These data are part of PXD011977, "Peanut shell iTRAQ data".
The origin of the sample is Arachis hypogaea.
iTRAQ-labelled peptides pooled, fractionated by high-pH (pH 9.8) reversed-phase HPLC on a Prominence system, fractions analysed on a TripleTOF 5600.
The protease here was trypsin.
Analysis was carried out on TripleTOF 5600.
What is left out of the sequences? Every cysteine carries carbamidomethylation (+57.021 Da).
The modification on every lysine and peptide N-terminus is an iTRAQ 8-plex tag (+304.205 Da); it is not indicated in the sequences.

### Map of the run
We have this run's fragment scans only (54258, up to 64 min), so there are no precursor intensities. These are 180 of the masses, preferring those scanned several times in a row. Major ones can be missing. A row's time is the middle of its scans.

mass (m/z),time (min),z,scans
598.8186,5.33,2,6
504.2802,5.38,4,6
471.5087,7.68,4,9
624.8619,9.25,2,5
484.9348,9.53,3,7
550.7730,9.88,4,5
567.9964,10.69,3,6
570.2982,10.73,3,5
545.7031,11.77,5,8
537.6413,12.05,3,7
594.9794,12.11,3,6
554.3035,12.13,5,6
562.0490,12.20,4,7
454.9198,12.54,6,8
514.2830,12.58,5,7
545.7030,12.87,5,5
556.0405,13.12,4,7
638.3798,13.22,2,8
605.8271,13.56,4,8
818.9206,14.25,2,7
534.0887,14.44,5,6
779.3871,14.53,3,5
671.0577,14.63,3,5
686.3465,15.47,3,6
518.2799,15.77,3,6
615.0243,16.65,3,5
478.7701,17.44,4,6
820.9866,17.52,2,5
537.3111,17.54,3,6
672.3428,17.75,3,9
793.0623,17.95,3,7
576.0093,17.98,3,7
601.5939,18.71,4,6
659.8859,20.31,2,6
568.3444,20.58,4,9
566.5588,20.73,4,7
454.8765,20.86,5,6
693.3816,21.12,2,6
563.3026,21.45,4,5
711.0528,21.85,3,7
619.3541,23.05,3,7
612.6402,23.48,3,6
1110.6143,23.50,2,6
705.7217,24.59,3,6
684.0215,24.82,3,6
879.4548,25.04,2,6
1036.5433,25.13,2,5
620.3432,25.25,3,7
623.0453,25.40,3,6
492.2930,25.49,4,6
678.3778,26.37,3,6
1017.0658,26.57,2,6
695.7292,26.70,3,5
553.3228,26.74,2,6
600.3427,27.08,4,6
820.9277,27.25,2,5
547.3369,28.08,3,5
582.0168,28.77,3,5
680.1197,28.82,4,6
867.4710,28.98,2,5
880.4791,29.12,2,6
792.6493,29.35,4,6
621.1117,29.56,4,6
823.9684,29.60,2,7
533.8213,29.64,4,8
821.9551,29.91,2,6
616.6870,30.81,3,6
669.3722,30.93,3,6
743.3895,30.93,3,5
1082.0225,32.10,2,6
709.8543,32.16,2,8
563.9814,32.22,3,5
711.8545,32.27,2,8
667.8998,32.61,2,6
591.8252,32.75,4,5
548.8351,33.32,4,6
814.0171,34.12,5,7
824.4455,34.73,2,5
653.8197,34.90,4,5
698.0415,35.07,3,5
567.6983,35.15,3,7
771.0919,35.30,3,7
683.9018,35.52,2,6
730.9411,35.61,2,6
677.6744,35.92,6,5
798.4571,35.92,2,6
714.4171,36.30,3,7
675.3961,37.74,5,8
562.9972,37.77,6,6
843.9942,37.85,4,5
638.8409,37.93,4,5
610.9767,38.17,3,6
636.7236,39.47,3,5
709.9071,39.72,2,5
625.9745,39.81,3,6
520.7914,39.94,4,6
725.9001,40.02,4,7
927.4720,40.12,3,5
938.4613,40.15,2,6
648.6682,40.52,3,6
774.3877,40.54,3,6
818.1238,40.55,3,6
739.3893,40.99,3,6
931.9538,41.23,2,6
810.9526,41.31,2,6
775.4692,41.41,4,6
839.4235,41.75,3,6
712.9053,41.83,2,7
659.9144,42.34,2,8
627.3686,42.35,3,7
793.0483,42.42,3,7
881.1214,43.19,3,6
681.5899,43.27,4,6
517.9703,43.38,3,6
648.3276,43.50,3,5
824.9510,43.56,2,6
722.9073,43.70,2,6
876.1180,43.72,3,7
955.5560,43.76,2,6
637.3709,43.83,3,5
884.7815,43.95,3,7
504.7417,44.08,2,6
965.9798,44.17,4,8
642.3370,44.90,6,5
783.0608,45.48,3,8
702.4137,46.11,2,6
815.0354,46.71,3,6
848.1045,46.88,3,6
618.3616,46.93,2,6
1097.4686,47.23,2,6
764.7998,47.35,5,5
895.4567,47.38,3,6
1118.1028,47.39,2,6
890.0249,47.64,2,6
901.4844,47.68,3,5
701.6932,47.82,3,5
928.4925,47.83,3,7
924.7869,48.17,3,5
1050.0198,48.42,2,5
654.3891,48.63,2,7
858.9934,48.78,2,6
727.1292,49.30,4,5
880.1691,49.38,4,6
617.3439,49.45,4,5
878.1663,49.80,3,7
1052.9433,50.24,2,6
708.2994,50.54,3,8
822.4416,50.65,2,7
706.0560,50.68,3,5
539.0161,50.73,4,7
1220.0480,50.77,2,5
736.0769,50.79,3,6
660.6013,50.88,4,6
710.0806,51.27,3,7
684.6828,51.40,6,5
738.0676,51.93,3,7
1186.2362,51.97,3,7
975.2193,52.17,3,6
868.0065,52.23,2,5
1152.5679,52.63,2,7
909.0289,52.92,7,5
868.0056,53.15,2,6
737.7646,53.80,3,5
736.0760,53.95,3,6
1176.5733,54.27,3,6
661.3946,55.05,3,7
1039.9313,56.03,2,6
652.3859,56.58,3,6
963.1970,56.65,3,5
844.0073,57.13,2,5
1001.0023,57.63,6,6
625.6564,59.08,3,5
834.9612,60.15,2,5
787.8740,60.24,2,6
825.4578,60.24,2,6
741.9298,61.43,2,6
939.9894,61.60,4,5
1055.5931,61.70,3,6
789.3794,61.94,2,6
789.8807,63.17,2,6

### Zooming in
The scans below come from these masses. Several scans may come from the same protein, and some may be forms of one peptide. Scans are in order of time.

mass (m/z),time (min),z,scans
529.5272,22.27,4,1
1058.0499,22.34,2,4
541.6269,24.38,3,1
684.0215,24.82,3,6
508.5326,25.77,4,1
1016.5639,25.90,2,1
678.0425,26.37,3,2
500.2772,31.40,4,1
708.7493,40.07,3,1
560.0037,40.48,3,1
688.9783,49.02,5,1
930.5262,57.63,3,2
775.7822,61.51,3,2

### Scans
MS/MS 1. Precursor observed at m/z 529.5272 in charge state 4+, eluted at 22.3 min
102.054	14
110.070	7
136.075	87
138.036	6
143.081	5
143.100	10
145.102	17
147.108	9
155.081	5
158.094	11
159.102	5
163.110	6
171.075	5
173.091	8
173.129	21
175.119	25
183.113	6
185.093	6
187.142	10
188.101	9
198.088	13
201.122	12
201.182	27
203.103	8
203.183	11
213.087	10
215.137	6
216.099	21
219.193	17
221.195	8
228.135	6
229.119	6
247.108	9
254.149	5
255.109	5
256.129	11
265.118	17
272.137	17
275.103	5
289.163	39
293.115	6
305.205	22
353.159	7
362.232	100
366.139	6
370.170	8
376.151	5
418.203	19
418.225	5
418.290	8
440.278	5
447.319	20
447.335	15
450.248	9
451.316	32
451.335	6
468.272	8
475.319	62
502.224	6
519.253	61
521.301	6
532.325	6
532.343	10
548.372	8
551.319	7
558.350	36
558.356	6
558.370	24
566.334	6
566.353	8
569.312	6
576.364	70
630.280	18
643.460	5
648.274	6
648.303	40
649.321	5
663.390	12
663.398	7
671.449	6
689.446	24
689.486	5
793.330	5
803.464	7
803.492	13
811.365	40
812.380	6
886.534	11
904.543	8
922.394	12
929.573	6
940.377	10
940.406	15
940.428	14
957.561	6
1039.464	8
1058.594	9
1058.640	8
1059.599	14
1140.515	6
Assignments:
102.054  imm E
136.075  imm Y
155.081  internal-TA-H2O
158.094  y1-NH3
173.091  internal-TA
173.129  internal-TV-CO
175.119  y1
183.113  internal-TV-H2O
198.088  internal-NT-H2O
201.122  internal-TV
215.137  internal-IT
216.099  internal-NT
228.135  internal-IN
229.119  internal-VE
265.118  internal-EY-CO
272.137  y2-NH3
275.103  internal-EY-H2O
289.163  y2
293.115  internal-EY
362.232  b1
418.203  y3
447.319  a2
475.319  b2
502.224  y4-NH3
519.253  y4
548.372  a3
558.356  b3-H2O
576.364  b3
630.280  y5-H2O
648.303  y5
671.449  b4-H2O
689.446  b4
803.492  b5
811.365  y6
812.380  y14-NH3²⁺
886.534  b6-H2O
904.543  b6
922.394  y7-H2O
940.406  y7
957.561  b7-H2O
1039.464  y8
1058.594  b8-H2O
1059.599  b8-NH3
1140.515  y9
Interpretation: GITINTATVEYETENR
Confidence: confident
Could also be: n/a
Protein: Elongation factor Tu (Ahy_B03g068713, A0A445AB33)

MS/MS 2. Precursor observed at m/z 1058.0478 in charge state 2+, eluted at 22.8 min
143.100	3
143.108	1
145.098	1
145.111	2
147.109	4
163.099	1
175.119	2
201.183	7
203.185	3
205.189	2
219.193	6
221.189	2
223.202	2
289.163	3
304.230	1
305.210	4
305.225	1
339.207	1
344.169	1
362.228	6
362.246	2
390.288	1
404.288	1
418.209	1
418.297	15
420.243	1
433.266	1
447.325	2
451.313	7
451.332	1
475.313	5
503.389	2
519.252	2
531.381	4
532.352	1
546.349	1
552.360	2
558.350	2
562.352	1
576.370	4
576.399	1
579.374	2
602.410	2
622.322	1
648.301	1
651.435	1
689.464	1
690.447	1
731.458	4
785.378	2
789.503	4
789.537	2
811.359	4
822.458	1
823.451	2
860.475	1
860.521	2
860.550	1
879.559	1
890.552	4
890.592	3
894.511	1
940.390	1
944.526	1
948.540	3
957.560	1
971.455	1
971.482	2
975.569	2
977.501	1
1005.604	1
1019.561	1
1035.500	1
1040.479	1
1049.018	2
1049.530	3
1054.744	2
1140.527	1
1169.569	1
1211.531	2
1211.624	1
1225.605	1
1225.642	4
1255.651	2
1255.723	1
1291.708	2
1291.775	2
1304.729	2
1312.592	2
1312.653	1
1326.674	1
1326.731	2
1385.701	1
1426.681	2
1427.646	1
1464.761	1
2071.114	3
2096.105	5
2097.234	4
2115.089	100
Same neutral mass as scan 1, at another charge. The peaks in common include that scan's y1, y2, y3, y4, y5, y6, y7 and y9.
Assignments:
175.119  y1
289.163  y2
305.210  whole tag
362.228  b1
418.209  y3
447.325  a2
475.313  b2
519.252  y4
558.350  b3-H2O
576.370  b3
648.301  y5
811.359  y6
940.390  y7
957.560  b7-H2O
975.569  b7
1049.530  p-NH3²⁺
1140.527  y9
1211.531  y10
1304.729  b10
1312.592  y11
2115.089  p
Interpretation: GITINTATVEYETENR
Confidence: probable
Could also be: n/a
Protein: Elongation factor Tu (Ahy_B03g068713, A0A445AB33)

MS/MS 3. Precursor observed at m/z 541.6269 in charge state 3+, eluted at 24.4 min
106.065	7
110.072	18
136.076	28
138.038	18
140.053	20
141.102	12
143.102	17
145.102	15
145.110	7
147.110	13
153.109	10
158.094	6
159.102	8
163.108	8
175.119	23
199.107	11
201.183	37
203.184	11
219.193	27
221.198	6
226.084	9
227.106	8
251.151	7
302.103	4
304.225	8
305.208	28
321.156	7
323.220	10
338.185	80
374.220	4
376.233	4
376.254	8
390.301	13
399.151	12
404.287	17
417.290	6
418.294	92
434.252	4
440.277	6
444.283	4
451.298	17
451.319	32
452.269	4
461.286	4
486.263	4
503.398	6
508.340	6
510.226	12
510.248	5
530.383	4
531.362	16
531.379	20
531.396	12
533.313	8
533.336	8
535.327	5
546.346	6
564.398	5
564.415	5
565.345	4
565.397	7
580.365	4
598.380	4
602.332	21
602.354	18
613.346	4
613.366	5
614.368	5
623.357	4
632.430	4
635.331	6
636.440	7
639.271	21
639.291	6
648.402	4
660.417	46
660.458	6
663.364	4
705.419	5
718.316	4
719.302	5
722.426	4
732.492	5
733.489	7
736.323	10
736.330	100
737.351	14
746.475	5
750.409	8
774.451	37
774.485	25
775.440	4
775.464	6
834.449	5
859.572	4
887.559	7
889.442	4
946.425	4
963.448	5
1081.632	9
Assignments:
136.076  imm Y
158.094  y1-NH3
175.119  y1
227.106  y3²⁺
321.156  y2-NH3
338.185  y2
390.301  a1
399.151  internal-PEGD
418.294  b1
510.226  y4
531.379  b2
632.430  a3
639.271  y5
660.417  b3
718.316  y6-H2O
719.302  y6-NH3
736.323  y6
774.451  b4
887.559  b5
946.425  y8-NH3
963.448  y8
Interpretation: LIENLPEGDYR
Confidence: confident
Could also be: n/a
Protein: SWIM-type domain-containing protein (Ahy_A04g017250, A0A445DAI2)

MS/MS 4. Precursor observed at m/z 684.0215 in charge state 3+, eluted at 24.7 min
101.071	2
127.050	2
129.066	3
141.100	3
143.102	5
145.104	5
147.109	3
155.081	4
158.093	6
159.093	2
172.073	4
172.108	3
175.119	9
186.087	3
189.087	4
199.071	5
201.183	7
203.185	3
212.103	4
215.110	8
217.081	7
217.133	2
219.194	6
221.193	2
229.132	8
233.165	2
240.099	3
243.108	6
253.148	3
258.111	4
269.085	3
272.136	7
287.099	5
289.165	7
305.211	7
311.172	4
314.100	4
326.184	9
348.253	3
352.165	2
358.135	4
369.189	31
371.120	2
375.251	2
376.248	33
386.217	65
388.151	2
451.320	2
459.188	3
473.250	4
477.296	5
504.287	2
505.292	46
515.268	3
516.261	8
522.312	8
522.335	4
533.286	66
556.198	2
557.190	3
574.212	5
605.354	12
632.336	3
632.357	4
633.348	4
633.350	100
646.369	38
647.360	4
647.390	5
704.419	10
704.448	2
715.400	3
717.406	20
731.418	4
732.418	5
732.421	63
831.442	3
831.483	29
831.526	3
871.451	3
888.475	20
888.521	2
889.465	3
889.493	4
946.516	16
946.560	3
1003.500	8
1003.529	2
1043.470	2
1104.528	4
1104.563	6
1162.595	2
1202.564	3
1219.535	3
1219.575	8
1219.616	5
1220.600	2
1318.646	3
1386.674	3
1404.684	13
Assignments:
101.071  imm Q
155.081  internal-PG
158.093  y1-NH3
172.073  internal-GN
175.119  y1
186.087  internal-NA
189.087  internal-DT-CO
199.071  internal-DT-H2O
212.103  internal-PGG
215.110  y2-NH3
217.081  internal-DT
240.099  internal-EQ-H2O
243.108  internal-GNA
258.111  internal-EQ
272.136  y3-NH3
287.099  internal-DGN
289.165  y3
305.211  whole tag
348.253  a1
358.135  internal-DGNA
369.189  y4-NH3
376.248  b1
386.217  y4
477.296  a2
505.292  b2
516.261  y5-NH3
533.286  y5
605.354  a3
633.350  b3
646.369  y6
715.400  b4-NH3
717.406  y7
732.418  b4
831.442  y8
831.483  b5
871.451  y9-NH3
888.475  y9
946.516  b6
1003.500  y10
1104.528  y11
1162.595  b8
1202.564  b9-NH3
1219.575  y12
1219.616  b9
1318.646  y13
1386.674  b11-H2O
1404.684  b11
Interpretation: AEQVVDTDGNAIFPGGR
Confidence: confident
Could also be: n/a
Protein: Uncharacterized protein (Ahy_A05g023774, A0A445D4G8)

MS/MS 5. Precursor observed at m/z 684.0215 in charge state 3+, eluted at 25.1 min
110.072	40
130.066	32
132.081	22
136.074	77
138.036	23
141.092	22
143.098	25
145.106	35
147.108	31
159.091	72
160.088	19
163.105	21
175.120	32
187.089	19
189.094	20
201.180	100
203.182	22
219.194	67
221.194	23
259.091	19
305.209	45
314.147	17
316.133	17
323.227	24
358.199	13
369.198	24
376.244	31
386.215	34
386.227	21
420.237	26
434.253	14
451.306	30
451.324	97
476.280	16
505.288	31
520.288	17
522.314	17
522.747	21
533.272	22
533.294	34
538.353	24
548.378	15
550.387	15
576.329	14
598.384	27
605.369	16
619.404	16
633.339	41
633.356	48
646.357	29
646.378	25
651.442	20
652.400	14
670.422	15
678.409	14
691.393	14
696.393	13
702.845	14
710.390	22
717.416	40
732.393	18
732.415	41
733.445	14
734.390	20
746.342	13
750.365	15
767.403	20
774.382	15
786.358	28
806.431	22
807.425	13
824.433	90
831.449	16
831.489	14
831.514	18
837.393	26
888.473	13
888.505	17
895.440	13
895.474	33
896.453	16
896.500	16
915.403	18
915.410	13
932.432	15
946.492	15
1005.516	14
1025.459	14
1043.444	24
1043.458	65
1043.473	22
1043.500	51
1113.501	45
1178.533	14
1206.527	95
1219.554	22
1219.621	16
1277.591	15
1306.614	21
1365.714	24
The same precursor as scan 4 and at about the same time. The peaks in common include that scan's y1, y4, y5, y6, y7, y8, y9 and y12.
Assignments:
175.120  y1
376.244  b1
386.215  y4
505.288  b2
533.294  y5
633.356  b3
646.357  y6
717.416  y7
732.415  b4
831.449  y8
831.489  b5
888.473  y9
1219.554  y12
1219.621  b9
Interpretation: AEQVVDTDGNAIFPGGR
Confidence: probable
Could also be: n/a
Protein: Uncharacterized protein (Ahy_A05g023774, A0A445D4G8)

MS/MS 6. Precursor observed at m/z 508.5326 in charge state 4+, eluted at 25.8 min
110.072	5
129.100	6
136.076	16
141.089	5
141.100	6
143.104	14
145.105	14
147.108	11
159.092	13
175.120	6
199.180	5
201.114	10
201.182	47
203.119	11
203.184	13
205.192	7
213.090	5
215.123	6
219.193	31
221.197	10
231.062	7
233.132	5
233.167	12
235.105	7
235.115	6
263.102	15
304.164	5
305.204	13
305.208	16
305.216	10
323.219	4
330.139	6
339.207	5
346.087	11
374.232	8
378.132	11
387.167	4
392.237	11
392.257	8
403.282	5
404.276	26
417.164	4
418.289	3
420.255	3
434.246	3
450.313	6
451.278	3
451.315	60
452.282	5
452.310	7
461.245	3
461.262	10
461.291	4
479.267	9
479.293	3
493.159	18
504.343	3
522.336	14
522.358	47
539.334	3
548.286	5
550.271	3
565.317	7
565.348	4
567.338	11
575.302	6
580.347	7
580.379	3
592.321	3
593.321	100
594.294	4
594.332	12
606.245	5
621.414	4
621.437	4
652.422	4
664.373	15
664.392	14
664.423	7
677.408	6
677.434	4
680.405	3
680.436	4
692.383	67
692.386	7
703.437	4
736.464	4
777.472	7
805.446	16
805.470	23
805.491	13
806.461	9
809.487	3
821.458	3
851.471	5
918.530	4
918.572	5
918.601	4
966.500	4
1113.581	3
Assignments:
346.087  internal-DDD
378.132  internal-FDD
392.237  b1
451.278  a2
451.315  y1
461.262  b2-H2O
493.159  internal-FDDD
504.343  y2-H2O
522.358  y2
548.286  y7-H2O²⁺
565.317  a3
575.302  b3-H2O
593.321  b3
621.414  y3
664.392  a4
692.386  b4
736.464  y4
777.472  a5
805.470  b5
851.471  y5
918.572  b6
966.500  y6
1113.581  y7
Interpretation: SSNVLIFDDDVAK
Confidence: confident
Could also be: n/a
Protein: non-specific serine/threonine protein kinase (Ahy_B06g080774, A0A444YIX7)

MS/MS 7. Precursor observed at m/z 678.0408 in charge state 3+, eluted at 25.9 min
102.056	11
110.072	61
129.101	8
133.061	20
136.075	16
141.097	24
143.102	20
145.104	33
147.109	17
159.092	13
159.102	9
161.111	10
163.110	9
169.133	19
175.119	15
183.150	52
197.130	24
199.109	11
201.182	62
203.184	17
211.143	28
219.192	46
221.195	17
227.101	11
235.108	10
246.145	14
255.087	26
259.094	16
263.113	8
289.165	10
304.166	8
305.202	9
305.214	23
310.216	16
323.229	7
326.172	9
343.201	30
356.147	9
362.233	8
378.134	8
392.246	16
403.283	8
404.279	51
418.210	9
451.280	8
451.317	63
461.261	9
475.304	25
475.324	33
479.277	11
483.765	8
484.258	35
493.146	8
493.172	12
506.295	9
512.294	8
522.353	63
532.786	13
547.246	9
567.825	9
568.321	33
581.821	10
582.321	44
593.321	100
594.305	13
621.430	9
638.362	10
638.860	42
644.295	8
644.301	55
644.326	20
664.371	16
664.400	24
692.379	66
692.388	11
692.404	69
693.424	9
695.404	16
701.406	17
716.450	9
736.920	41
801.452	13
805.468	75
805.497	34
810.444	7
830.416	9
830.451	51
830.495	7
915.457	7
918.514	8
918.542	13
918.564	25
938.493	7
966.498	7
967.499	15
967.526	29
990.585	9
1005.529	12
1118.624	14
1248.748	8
Assignments:
305.214  whole tag
392.246  b1
451.280  a2
451.317  y1
461.261  b2-H2O
479.277  b2
483.765  y6²⁺
522.353  y2
593.321  b3
621.430  y3
692.388  b4
805.468  b5
918.564  b6
966.498  y6
967.499  y6 M+1
Interpretation: SSNVLIFDDDVAK with an M+1 precursor
Confidence: confident
Could also be: n/a
Protein: non-specific serine/threonine protein kinase (Ahy_B06g080774, A0A444YIX7)

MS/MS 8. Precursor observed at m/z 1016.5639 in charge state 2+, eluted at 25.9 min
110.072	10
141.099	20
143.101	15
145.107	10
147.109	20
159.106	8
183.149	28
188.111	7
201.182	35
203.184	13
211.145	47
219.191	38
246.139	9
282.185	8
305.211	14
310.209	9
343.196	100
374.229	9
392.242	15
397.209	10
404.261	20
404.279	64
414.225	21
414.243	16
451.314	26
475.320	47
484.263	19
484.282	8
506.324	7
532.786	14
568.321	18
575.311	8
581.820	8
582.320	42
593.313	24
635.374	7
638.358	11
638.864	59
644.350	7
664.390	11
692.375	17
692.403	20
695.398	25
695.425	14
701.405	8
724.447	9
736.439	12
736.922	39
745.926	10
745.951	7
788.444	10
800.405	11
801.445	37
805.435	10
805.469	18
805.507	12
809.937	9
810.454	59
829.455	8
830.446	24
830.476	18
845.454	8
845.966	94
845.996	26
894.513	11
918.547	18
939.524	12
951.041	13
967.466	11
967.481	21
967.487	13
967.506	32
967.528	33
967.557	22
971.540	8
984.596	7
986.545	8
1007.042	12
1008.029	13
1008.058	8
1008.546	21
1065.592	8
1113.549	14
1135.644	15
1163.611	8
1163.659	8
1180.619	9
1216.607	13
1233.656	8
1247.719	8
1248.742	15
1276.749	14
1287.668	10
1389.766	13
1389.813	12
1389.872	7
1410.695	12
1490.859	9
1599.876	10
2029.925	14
Assignments:
305.211  whole tag
392.242  b1
451.314  y1
575.311  b3-H2O
593.313  b3
664.390  a4
692.375  b4
736.439  y4
788.444  b5-NH3
805.469  b5
918.547  b6
1007.042  p-H2O²⁺
1113.549  y7
1163.611  b8-NH3
1410.695  b10
Interpretation: SSNVLIFDDDVAK with an M+1 precursor
Confidence: probable
Could also be: n/a
Protein: non-specific serine/threonine protein kinase (Ahy_B06g080774, A0A444YIX7)

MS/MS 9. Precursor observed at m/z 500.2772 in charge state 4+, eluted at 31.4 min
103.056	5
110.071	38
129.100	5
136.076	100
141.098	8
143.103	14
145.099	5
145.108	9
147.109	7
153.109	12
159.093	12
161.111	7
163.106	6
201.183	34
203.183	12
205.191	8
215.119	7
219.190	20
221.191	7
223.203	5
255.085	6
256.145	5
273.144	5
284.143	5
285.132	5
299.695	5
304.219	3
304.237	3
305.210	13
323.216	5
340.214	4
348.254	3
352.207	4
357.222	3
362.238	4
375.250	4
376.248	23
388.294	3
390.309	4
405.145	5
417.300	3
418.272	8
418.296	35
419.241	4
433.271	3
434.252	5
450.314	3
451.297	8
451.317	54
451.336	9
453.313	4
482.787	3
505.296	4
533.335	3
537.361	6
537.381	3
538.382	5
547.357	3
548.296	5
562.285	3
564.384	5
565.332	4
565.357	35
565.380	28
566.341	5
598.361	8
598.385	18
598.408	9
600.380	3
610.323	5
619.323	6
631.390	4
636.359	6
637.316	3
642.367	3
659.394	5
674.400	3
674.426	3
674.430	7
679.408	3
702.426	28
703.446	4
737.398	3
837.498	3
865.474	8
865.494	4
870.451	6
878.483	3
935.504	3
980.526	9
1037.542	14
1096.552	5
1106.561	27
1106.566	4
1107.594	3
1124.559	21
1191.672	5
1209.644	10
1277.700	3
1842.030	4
Assignments:
110.071  imm H
136.076  imm Y
285.132  internal-FH
299.695  y2²⁺
305.210  whole tag
390.309  a1
418.296  b1
451.317  y1
537.361  a2
547.357  b2-H2O
565.357  b2
598.385  y2
610.323  b8-H2O²⁺
619.323  b8²⁺
674.430  a3
702.426  b3
865.494  b4
980.526  b5
1037.542  b6
1106.561  b7-H2O
1124.559  b7
Interpretation: IFHYN(deam)GSLYFK
Confidence: confident
Could also be: n/a
Protein: Eukaryotic translation initiation factor 2A (Ahy_B10g102878, A0A444X2Q7)

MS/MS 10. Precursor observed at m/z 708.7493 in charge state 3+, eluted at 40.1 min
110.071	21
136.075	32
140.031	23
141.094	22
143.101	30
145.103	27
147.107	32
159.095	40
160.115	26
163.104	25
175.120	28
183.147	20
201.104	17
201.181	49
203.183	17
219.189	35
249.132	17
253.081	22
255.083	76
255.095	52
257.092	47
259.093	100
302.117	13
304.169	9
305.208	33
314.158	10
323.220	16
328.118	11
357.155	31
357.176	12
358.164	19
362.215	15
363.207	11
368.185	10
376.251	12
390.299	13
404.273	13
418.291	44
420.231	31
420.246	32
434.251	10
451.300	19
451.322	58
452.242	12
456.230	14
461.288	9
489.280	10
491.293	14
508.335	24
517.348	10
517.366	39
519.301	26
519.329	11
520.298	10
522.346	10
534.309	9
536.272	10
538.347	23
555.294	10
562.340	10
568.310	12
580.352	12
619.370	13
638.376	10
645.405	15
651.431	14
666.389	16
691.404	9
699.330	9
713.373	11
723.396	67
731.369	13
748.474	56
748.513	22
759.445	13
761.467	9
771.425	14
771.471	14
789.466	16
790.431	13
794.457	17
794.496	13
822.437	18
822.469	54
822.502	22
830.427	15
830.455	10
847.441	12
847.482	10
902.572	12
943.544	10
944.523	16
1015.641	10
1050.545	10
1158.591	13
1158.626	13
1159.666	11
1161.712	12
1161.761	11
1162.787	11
Assignments:
420.246  b1
451.322  y1
519.301  b2
538.347  y2
638.376  a3
651.431  y3
666.389  b3
723.396  b4
748.474  y4
794.457  y12-H2O²⁺
822.469  b5
1050.545  b7
Interpretation: DVFGVPMQVVPLSK
Confidence: confident
Could also be: n/a
Protein: Transcription factor GTE8 (Ahy_B06g084849, A0A444YSY0)

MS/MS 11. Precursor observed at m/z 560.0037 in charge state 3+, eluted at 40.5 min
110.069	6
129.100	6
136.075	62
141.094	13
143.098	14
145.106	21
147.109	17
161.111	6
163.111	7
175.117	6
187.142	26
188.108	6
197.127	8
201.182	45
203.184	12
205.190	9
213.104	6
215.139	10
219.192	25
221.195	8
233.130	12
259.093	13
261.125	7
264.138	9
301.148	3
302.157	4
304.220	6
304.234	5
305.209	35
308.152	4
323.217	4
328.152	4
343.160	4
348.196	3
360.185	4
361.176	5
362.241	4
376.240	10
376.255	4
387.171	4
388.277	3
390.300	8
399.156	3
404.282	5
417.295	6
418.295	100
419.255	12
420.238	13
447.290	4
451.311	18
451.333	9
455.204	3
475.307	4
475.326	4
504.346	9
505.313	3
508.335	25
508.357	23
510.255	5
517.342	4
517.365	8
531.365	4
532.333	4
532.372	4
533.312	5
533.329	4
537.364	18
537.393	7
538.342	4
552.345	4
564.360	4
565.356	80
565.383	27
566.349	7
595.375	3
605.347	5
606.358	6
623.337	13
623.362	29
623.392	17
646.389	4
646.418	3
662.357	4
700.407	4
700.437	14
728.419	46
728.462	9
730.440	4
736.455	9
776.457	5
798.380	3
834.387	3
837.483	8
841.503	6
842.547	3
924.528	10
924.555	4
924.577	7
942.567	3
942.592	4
Assignments:
136.075  imm Y
305.209  whole tag
390.300  a1
418.295  b1
419.255  y5²⁺
451.311  y1
508.335  y2
537.364  a2
565.356  b2
605.347  y3-H2O
623.362  y3
700.437  a3
728.419  b3
736.455  y4
837.483  y5
841.503  b4
924.555  b5-H2O
942.567  b5
Interpretation: LFYLTIDGK
Confidence: confident
Could also be: n/a
Protein: Eukaryotic translation initiation factor 2A (Ahy_B10g102878, A0A444X2Q7)

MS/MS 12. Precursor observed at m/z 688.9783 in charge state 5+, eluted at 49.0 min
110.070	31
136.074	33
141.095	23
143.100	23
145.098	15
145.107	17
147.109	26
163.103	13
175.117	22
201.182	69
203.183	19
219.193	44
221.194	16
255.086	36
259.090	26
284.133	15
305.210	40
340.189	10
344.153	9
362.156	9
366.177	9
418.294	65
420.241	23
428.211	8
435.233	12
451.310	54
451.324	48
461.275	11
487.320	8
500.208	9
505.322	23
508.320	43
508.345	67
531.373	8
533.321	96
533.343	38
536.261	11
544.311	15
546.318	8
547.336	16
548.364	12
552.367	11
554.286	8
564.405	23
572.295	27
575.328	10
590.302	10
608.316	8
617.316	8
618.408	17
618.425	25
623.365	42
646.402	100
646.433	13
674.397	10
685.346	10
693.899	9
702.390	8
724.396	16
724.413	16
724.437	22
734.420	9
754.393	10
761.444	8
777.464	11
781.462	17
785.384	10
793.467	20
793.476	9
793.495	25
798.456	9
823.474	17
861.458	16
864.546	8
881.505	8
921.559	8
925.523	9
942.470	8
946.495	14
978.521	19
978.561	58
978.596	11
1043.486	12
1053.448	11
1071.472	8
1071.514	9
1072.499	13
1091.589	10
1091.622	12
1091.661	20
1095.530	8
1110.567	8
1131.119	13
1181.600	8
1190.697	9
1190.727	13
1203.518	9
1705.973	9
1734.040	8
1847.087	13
Assignments:
110.070  imm H
305.210  whole tag
362.156  internal-HSH
418.294  b1
435.233  internal-PLHS
451.324  y1
505.322  a2
508.345  y2
533.321  b2
572.295  internal-PLHSH
618.408  a3
623.365  y3
646.402  b3
724.413  y4
734.420  y11²⁺
754.393  b19³⁺
793.476  b4
823.474  y5
881.505  b14²⁺
978.521  b25³⁺
978.561  b7
1091.622  b8
1131.119  b19²⁺
1190.697  b9
Interpretation: LDLFAGGIVPLHSHPDASEMLLVTDGK
Confidence: confident
Could also be: n/a
Protein: Germin-like protein (Ahy_B09g095763, A0A444XH70)

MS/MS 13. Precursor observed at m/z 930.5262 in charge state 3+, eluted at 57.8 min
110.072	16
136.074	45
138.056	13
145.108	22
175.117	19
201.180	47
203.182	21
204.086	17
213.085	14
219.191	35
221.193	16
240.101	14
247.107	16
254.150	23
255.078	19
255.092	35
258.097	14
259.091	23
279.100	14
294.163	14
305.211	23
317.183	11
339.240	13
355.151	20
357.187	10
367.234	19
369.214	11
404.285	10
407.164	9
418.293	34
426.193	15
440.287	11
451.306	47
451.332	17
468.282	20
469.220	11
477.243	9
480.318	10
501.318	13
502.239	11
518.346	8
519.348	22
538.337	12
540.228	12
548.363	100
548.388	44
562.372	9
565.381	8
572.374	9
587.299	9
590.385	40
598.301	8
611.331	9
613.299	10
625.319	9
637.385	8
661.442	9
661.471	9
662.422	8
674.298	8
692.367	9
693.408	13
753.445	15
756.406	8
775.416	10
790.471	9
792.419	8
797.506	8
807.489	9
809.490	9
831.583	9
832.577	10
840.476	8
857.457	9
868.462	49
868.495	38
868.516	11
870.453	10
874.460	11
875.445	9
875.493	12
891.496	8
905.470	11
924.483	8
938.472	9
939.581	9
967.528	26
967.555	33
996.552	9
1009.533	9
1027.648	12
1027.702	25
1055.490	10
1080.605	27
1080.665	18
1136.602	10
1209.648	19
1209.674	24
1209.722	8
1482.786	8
Assignments:
136.074  imm Y
254.150  internal-PVG
305.211  whole tag
418.293  b1
451.306  y1
519.348  b2
548.363  y2
562.372  a3
572.374  b3-H2O
590.385  b3
661.442  y3
753.445  b4
868.462  b5
967.528  b6
1080.605  b7
1209.674  b8
1482.786  b10-H2O
Interpretation: LTAYDVLEQYDFPVGLLPK
Confidence: confident
Could also be: n/a
Protein: DUF538 domain-containing protein (Ahy_B06g080557, A0A444YID0)

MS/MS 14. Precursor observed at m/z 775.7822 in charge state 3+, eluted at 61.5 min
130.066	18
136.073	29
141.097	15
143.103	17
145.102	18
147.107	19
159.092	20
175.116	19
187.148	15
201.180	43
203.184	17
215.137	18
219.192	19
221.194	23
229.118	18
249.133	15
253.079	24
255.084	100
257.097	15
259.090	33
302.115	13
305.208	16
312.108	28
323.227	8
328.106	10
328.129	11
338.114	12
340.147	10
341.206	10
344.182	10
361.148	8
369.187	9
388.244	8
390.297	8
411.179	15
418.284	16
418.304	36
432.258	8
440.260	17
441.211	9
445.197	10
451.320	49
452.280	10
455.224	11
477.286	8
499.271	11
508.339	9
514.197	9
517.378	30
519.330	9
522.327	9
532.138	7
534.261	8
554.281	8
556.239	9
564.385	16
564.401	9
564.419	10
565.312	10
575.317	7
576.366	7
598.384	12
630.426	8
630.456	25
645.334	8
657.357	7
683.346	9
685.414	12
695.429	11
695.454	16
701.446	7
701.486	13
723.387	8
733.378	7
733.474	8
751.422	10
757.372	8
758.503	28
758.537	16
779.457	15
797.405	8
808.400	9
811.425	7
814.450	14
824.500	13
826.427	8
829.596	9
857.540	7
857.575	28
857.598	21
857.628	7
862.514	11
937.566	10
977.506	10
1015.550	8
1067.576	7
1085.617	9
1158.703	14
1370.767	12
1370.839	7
Assignments:
159.092  imm W
390.297  a1
418.304  b1
451.320  y1
564.401  y2
575.317  y7-H2O²⁺
630.456  b3
695.454  y3
701.486  b4
758.503  b5
824.500  y4
857.575  b6
937.566  y5
1158.703  b8
1370.767  b10-H2O
Interpretation: LVLAGVWDETIEMLK
Confidence: confident
Could also be: n/a
Protein: Uncharacterized protein (Ahy_A05g022360, A0A445D0F0)

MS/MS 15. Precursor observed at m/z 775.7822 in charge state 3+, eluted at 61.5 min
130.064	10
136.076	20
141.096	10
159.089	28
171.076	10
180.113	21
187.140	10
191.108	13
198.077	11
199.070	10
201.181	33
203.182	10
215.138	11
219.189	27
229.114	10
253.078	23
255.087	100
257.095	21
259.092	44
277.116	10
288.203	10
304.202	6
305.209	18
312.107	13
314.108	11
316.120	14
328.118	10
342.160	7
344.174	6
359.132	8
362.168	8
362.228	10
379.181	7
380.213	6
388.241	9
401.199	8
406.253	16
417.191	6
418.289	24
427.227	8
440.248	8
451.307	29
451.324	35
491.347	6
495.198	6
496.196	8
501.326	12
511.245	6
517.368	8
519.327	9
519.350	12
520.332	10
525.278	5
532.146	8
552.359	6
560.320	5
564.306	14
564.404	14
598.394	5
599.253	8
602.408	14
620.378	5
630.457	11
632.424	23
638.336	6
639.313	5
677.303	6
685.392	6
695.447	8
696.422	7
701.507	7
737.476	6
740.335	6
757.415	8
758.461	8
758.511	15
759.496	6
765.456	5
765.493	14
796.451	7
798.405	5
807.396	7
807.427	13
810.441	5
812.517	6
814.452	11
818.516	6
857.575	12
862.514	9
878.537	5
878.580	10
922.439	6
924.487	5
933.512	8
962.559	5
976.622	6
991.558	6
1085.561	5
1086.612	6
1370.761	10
The same precursor as scan 14 and at about the same time. Recurring here: that scan's b3, b5, b6, y1, y2 and y3.
Assignments:
418.289  b1
451.324  y1
517.368  b2
564.404  y2
630.457  b3
695.447  y3
758.511  b5
857.575  b6
1370.761  b10-H2O
Interpretation: LVLAGVWDETIEMLK
Confidence: probable
Could also be: n/a
Protein: Uncharacterized protein (Ahy_A05g022360, A0A445D0F0)

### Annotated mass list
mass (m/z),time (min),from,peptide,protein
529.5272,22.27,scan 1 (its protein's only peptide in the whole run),GITINTATVEYETENR,Elongation factor Tu (A0A445AB33) (rests on one peptide)
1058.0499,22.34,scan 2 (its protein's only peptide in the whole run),GITINTATVEYETENR,Elongation factor Tu (A0A445AB33) (rests on one peptide)
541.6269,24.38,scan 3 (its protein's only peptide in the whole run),LIENLPEGDYR,SWIM-type domain-containing protein (A0A445DAI2) (rests on one peptide)
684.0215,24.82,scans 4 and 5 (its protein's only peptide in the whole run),AEQVVDTDGNAIFPGGR,Uncharacterized protein (A0A445D4G8) (rests on one peptide)
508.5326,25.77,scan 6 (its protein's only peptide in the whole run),SSNVLIFDDDVAK,non-specific serine/threonine protein kinase (A0A444YIX7) (rests on one peptide)
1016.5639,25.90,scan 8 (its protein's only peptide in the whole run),SSNVLIFDDDVAK with an M+1 precursor,non-specific serine/threonine protein kinase (A0A444YIX7) (rests on one peptide)
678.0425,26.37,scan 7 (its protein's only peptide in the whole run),SSNVLIFDDDVAK with an M+1 precursor,non-specific serine/threonine protein kinase (A0A444YIX7) (rests on one peptide)
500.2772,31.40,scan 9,IFHYN(deam)GSLYFK,Eukaryotic translation initiation factor 2A (A0A444X2Q7)
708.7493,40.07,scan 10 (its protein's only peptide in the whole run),DVFGVPMQVVPLSK,Transcription factor GTE8 (A0A444YSY0) (rests on one peptide)
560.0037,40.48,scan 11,LFYLTIDGK,Eukaryotic translation initiation factor 2A (A0A444X2Q7)
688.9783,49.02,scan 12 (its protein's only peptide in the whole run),LDLFAGGIVPLHSHPDASEMLLVTDGK,Germin-like protein (A0A444XH70) (rests on one peptide)
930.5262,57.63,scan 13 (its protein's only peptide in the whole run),LTAYDVLEQYDFPVGLLPK,DUF538 domain-containing protein (A0A444YID0) (rests on one peptide)
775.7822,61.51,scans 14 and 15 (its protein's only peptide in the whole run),LVLAGVWDETIEMLK,Uncharacterized protein (A0A445D0F0) (rests on one peptide)

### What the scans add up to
- Scans 9 and 11: 2 peptides of Eukaryotic translation initiation factor 2A (Ahy_B10g102878, A0A444X2Q7). These scans cover residues 272-280 and 428-438 of its 556 residues.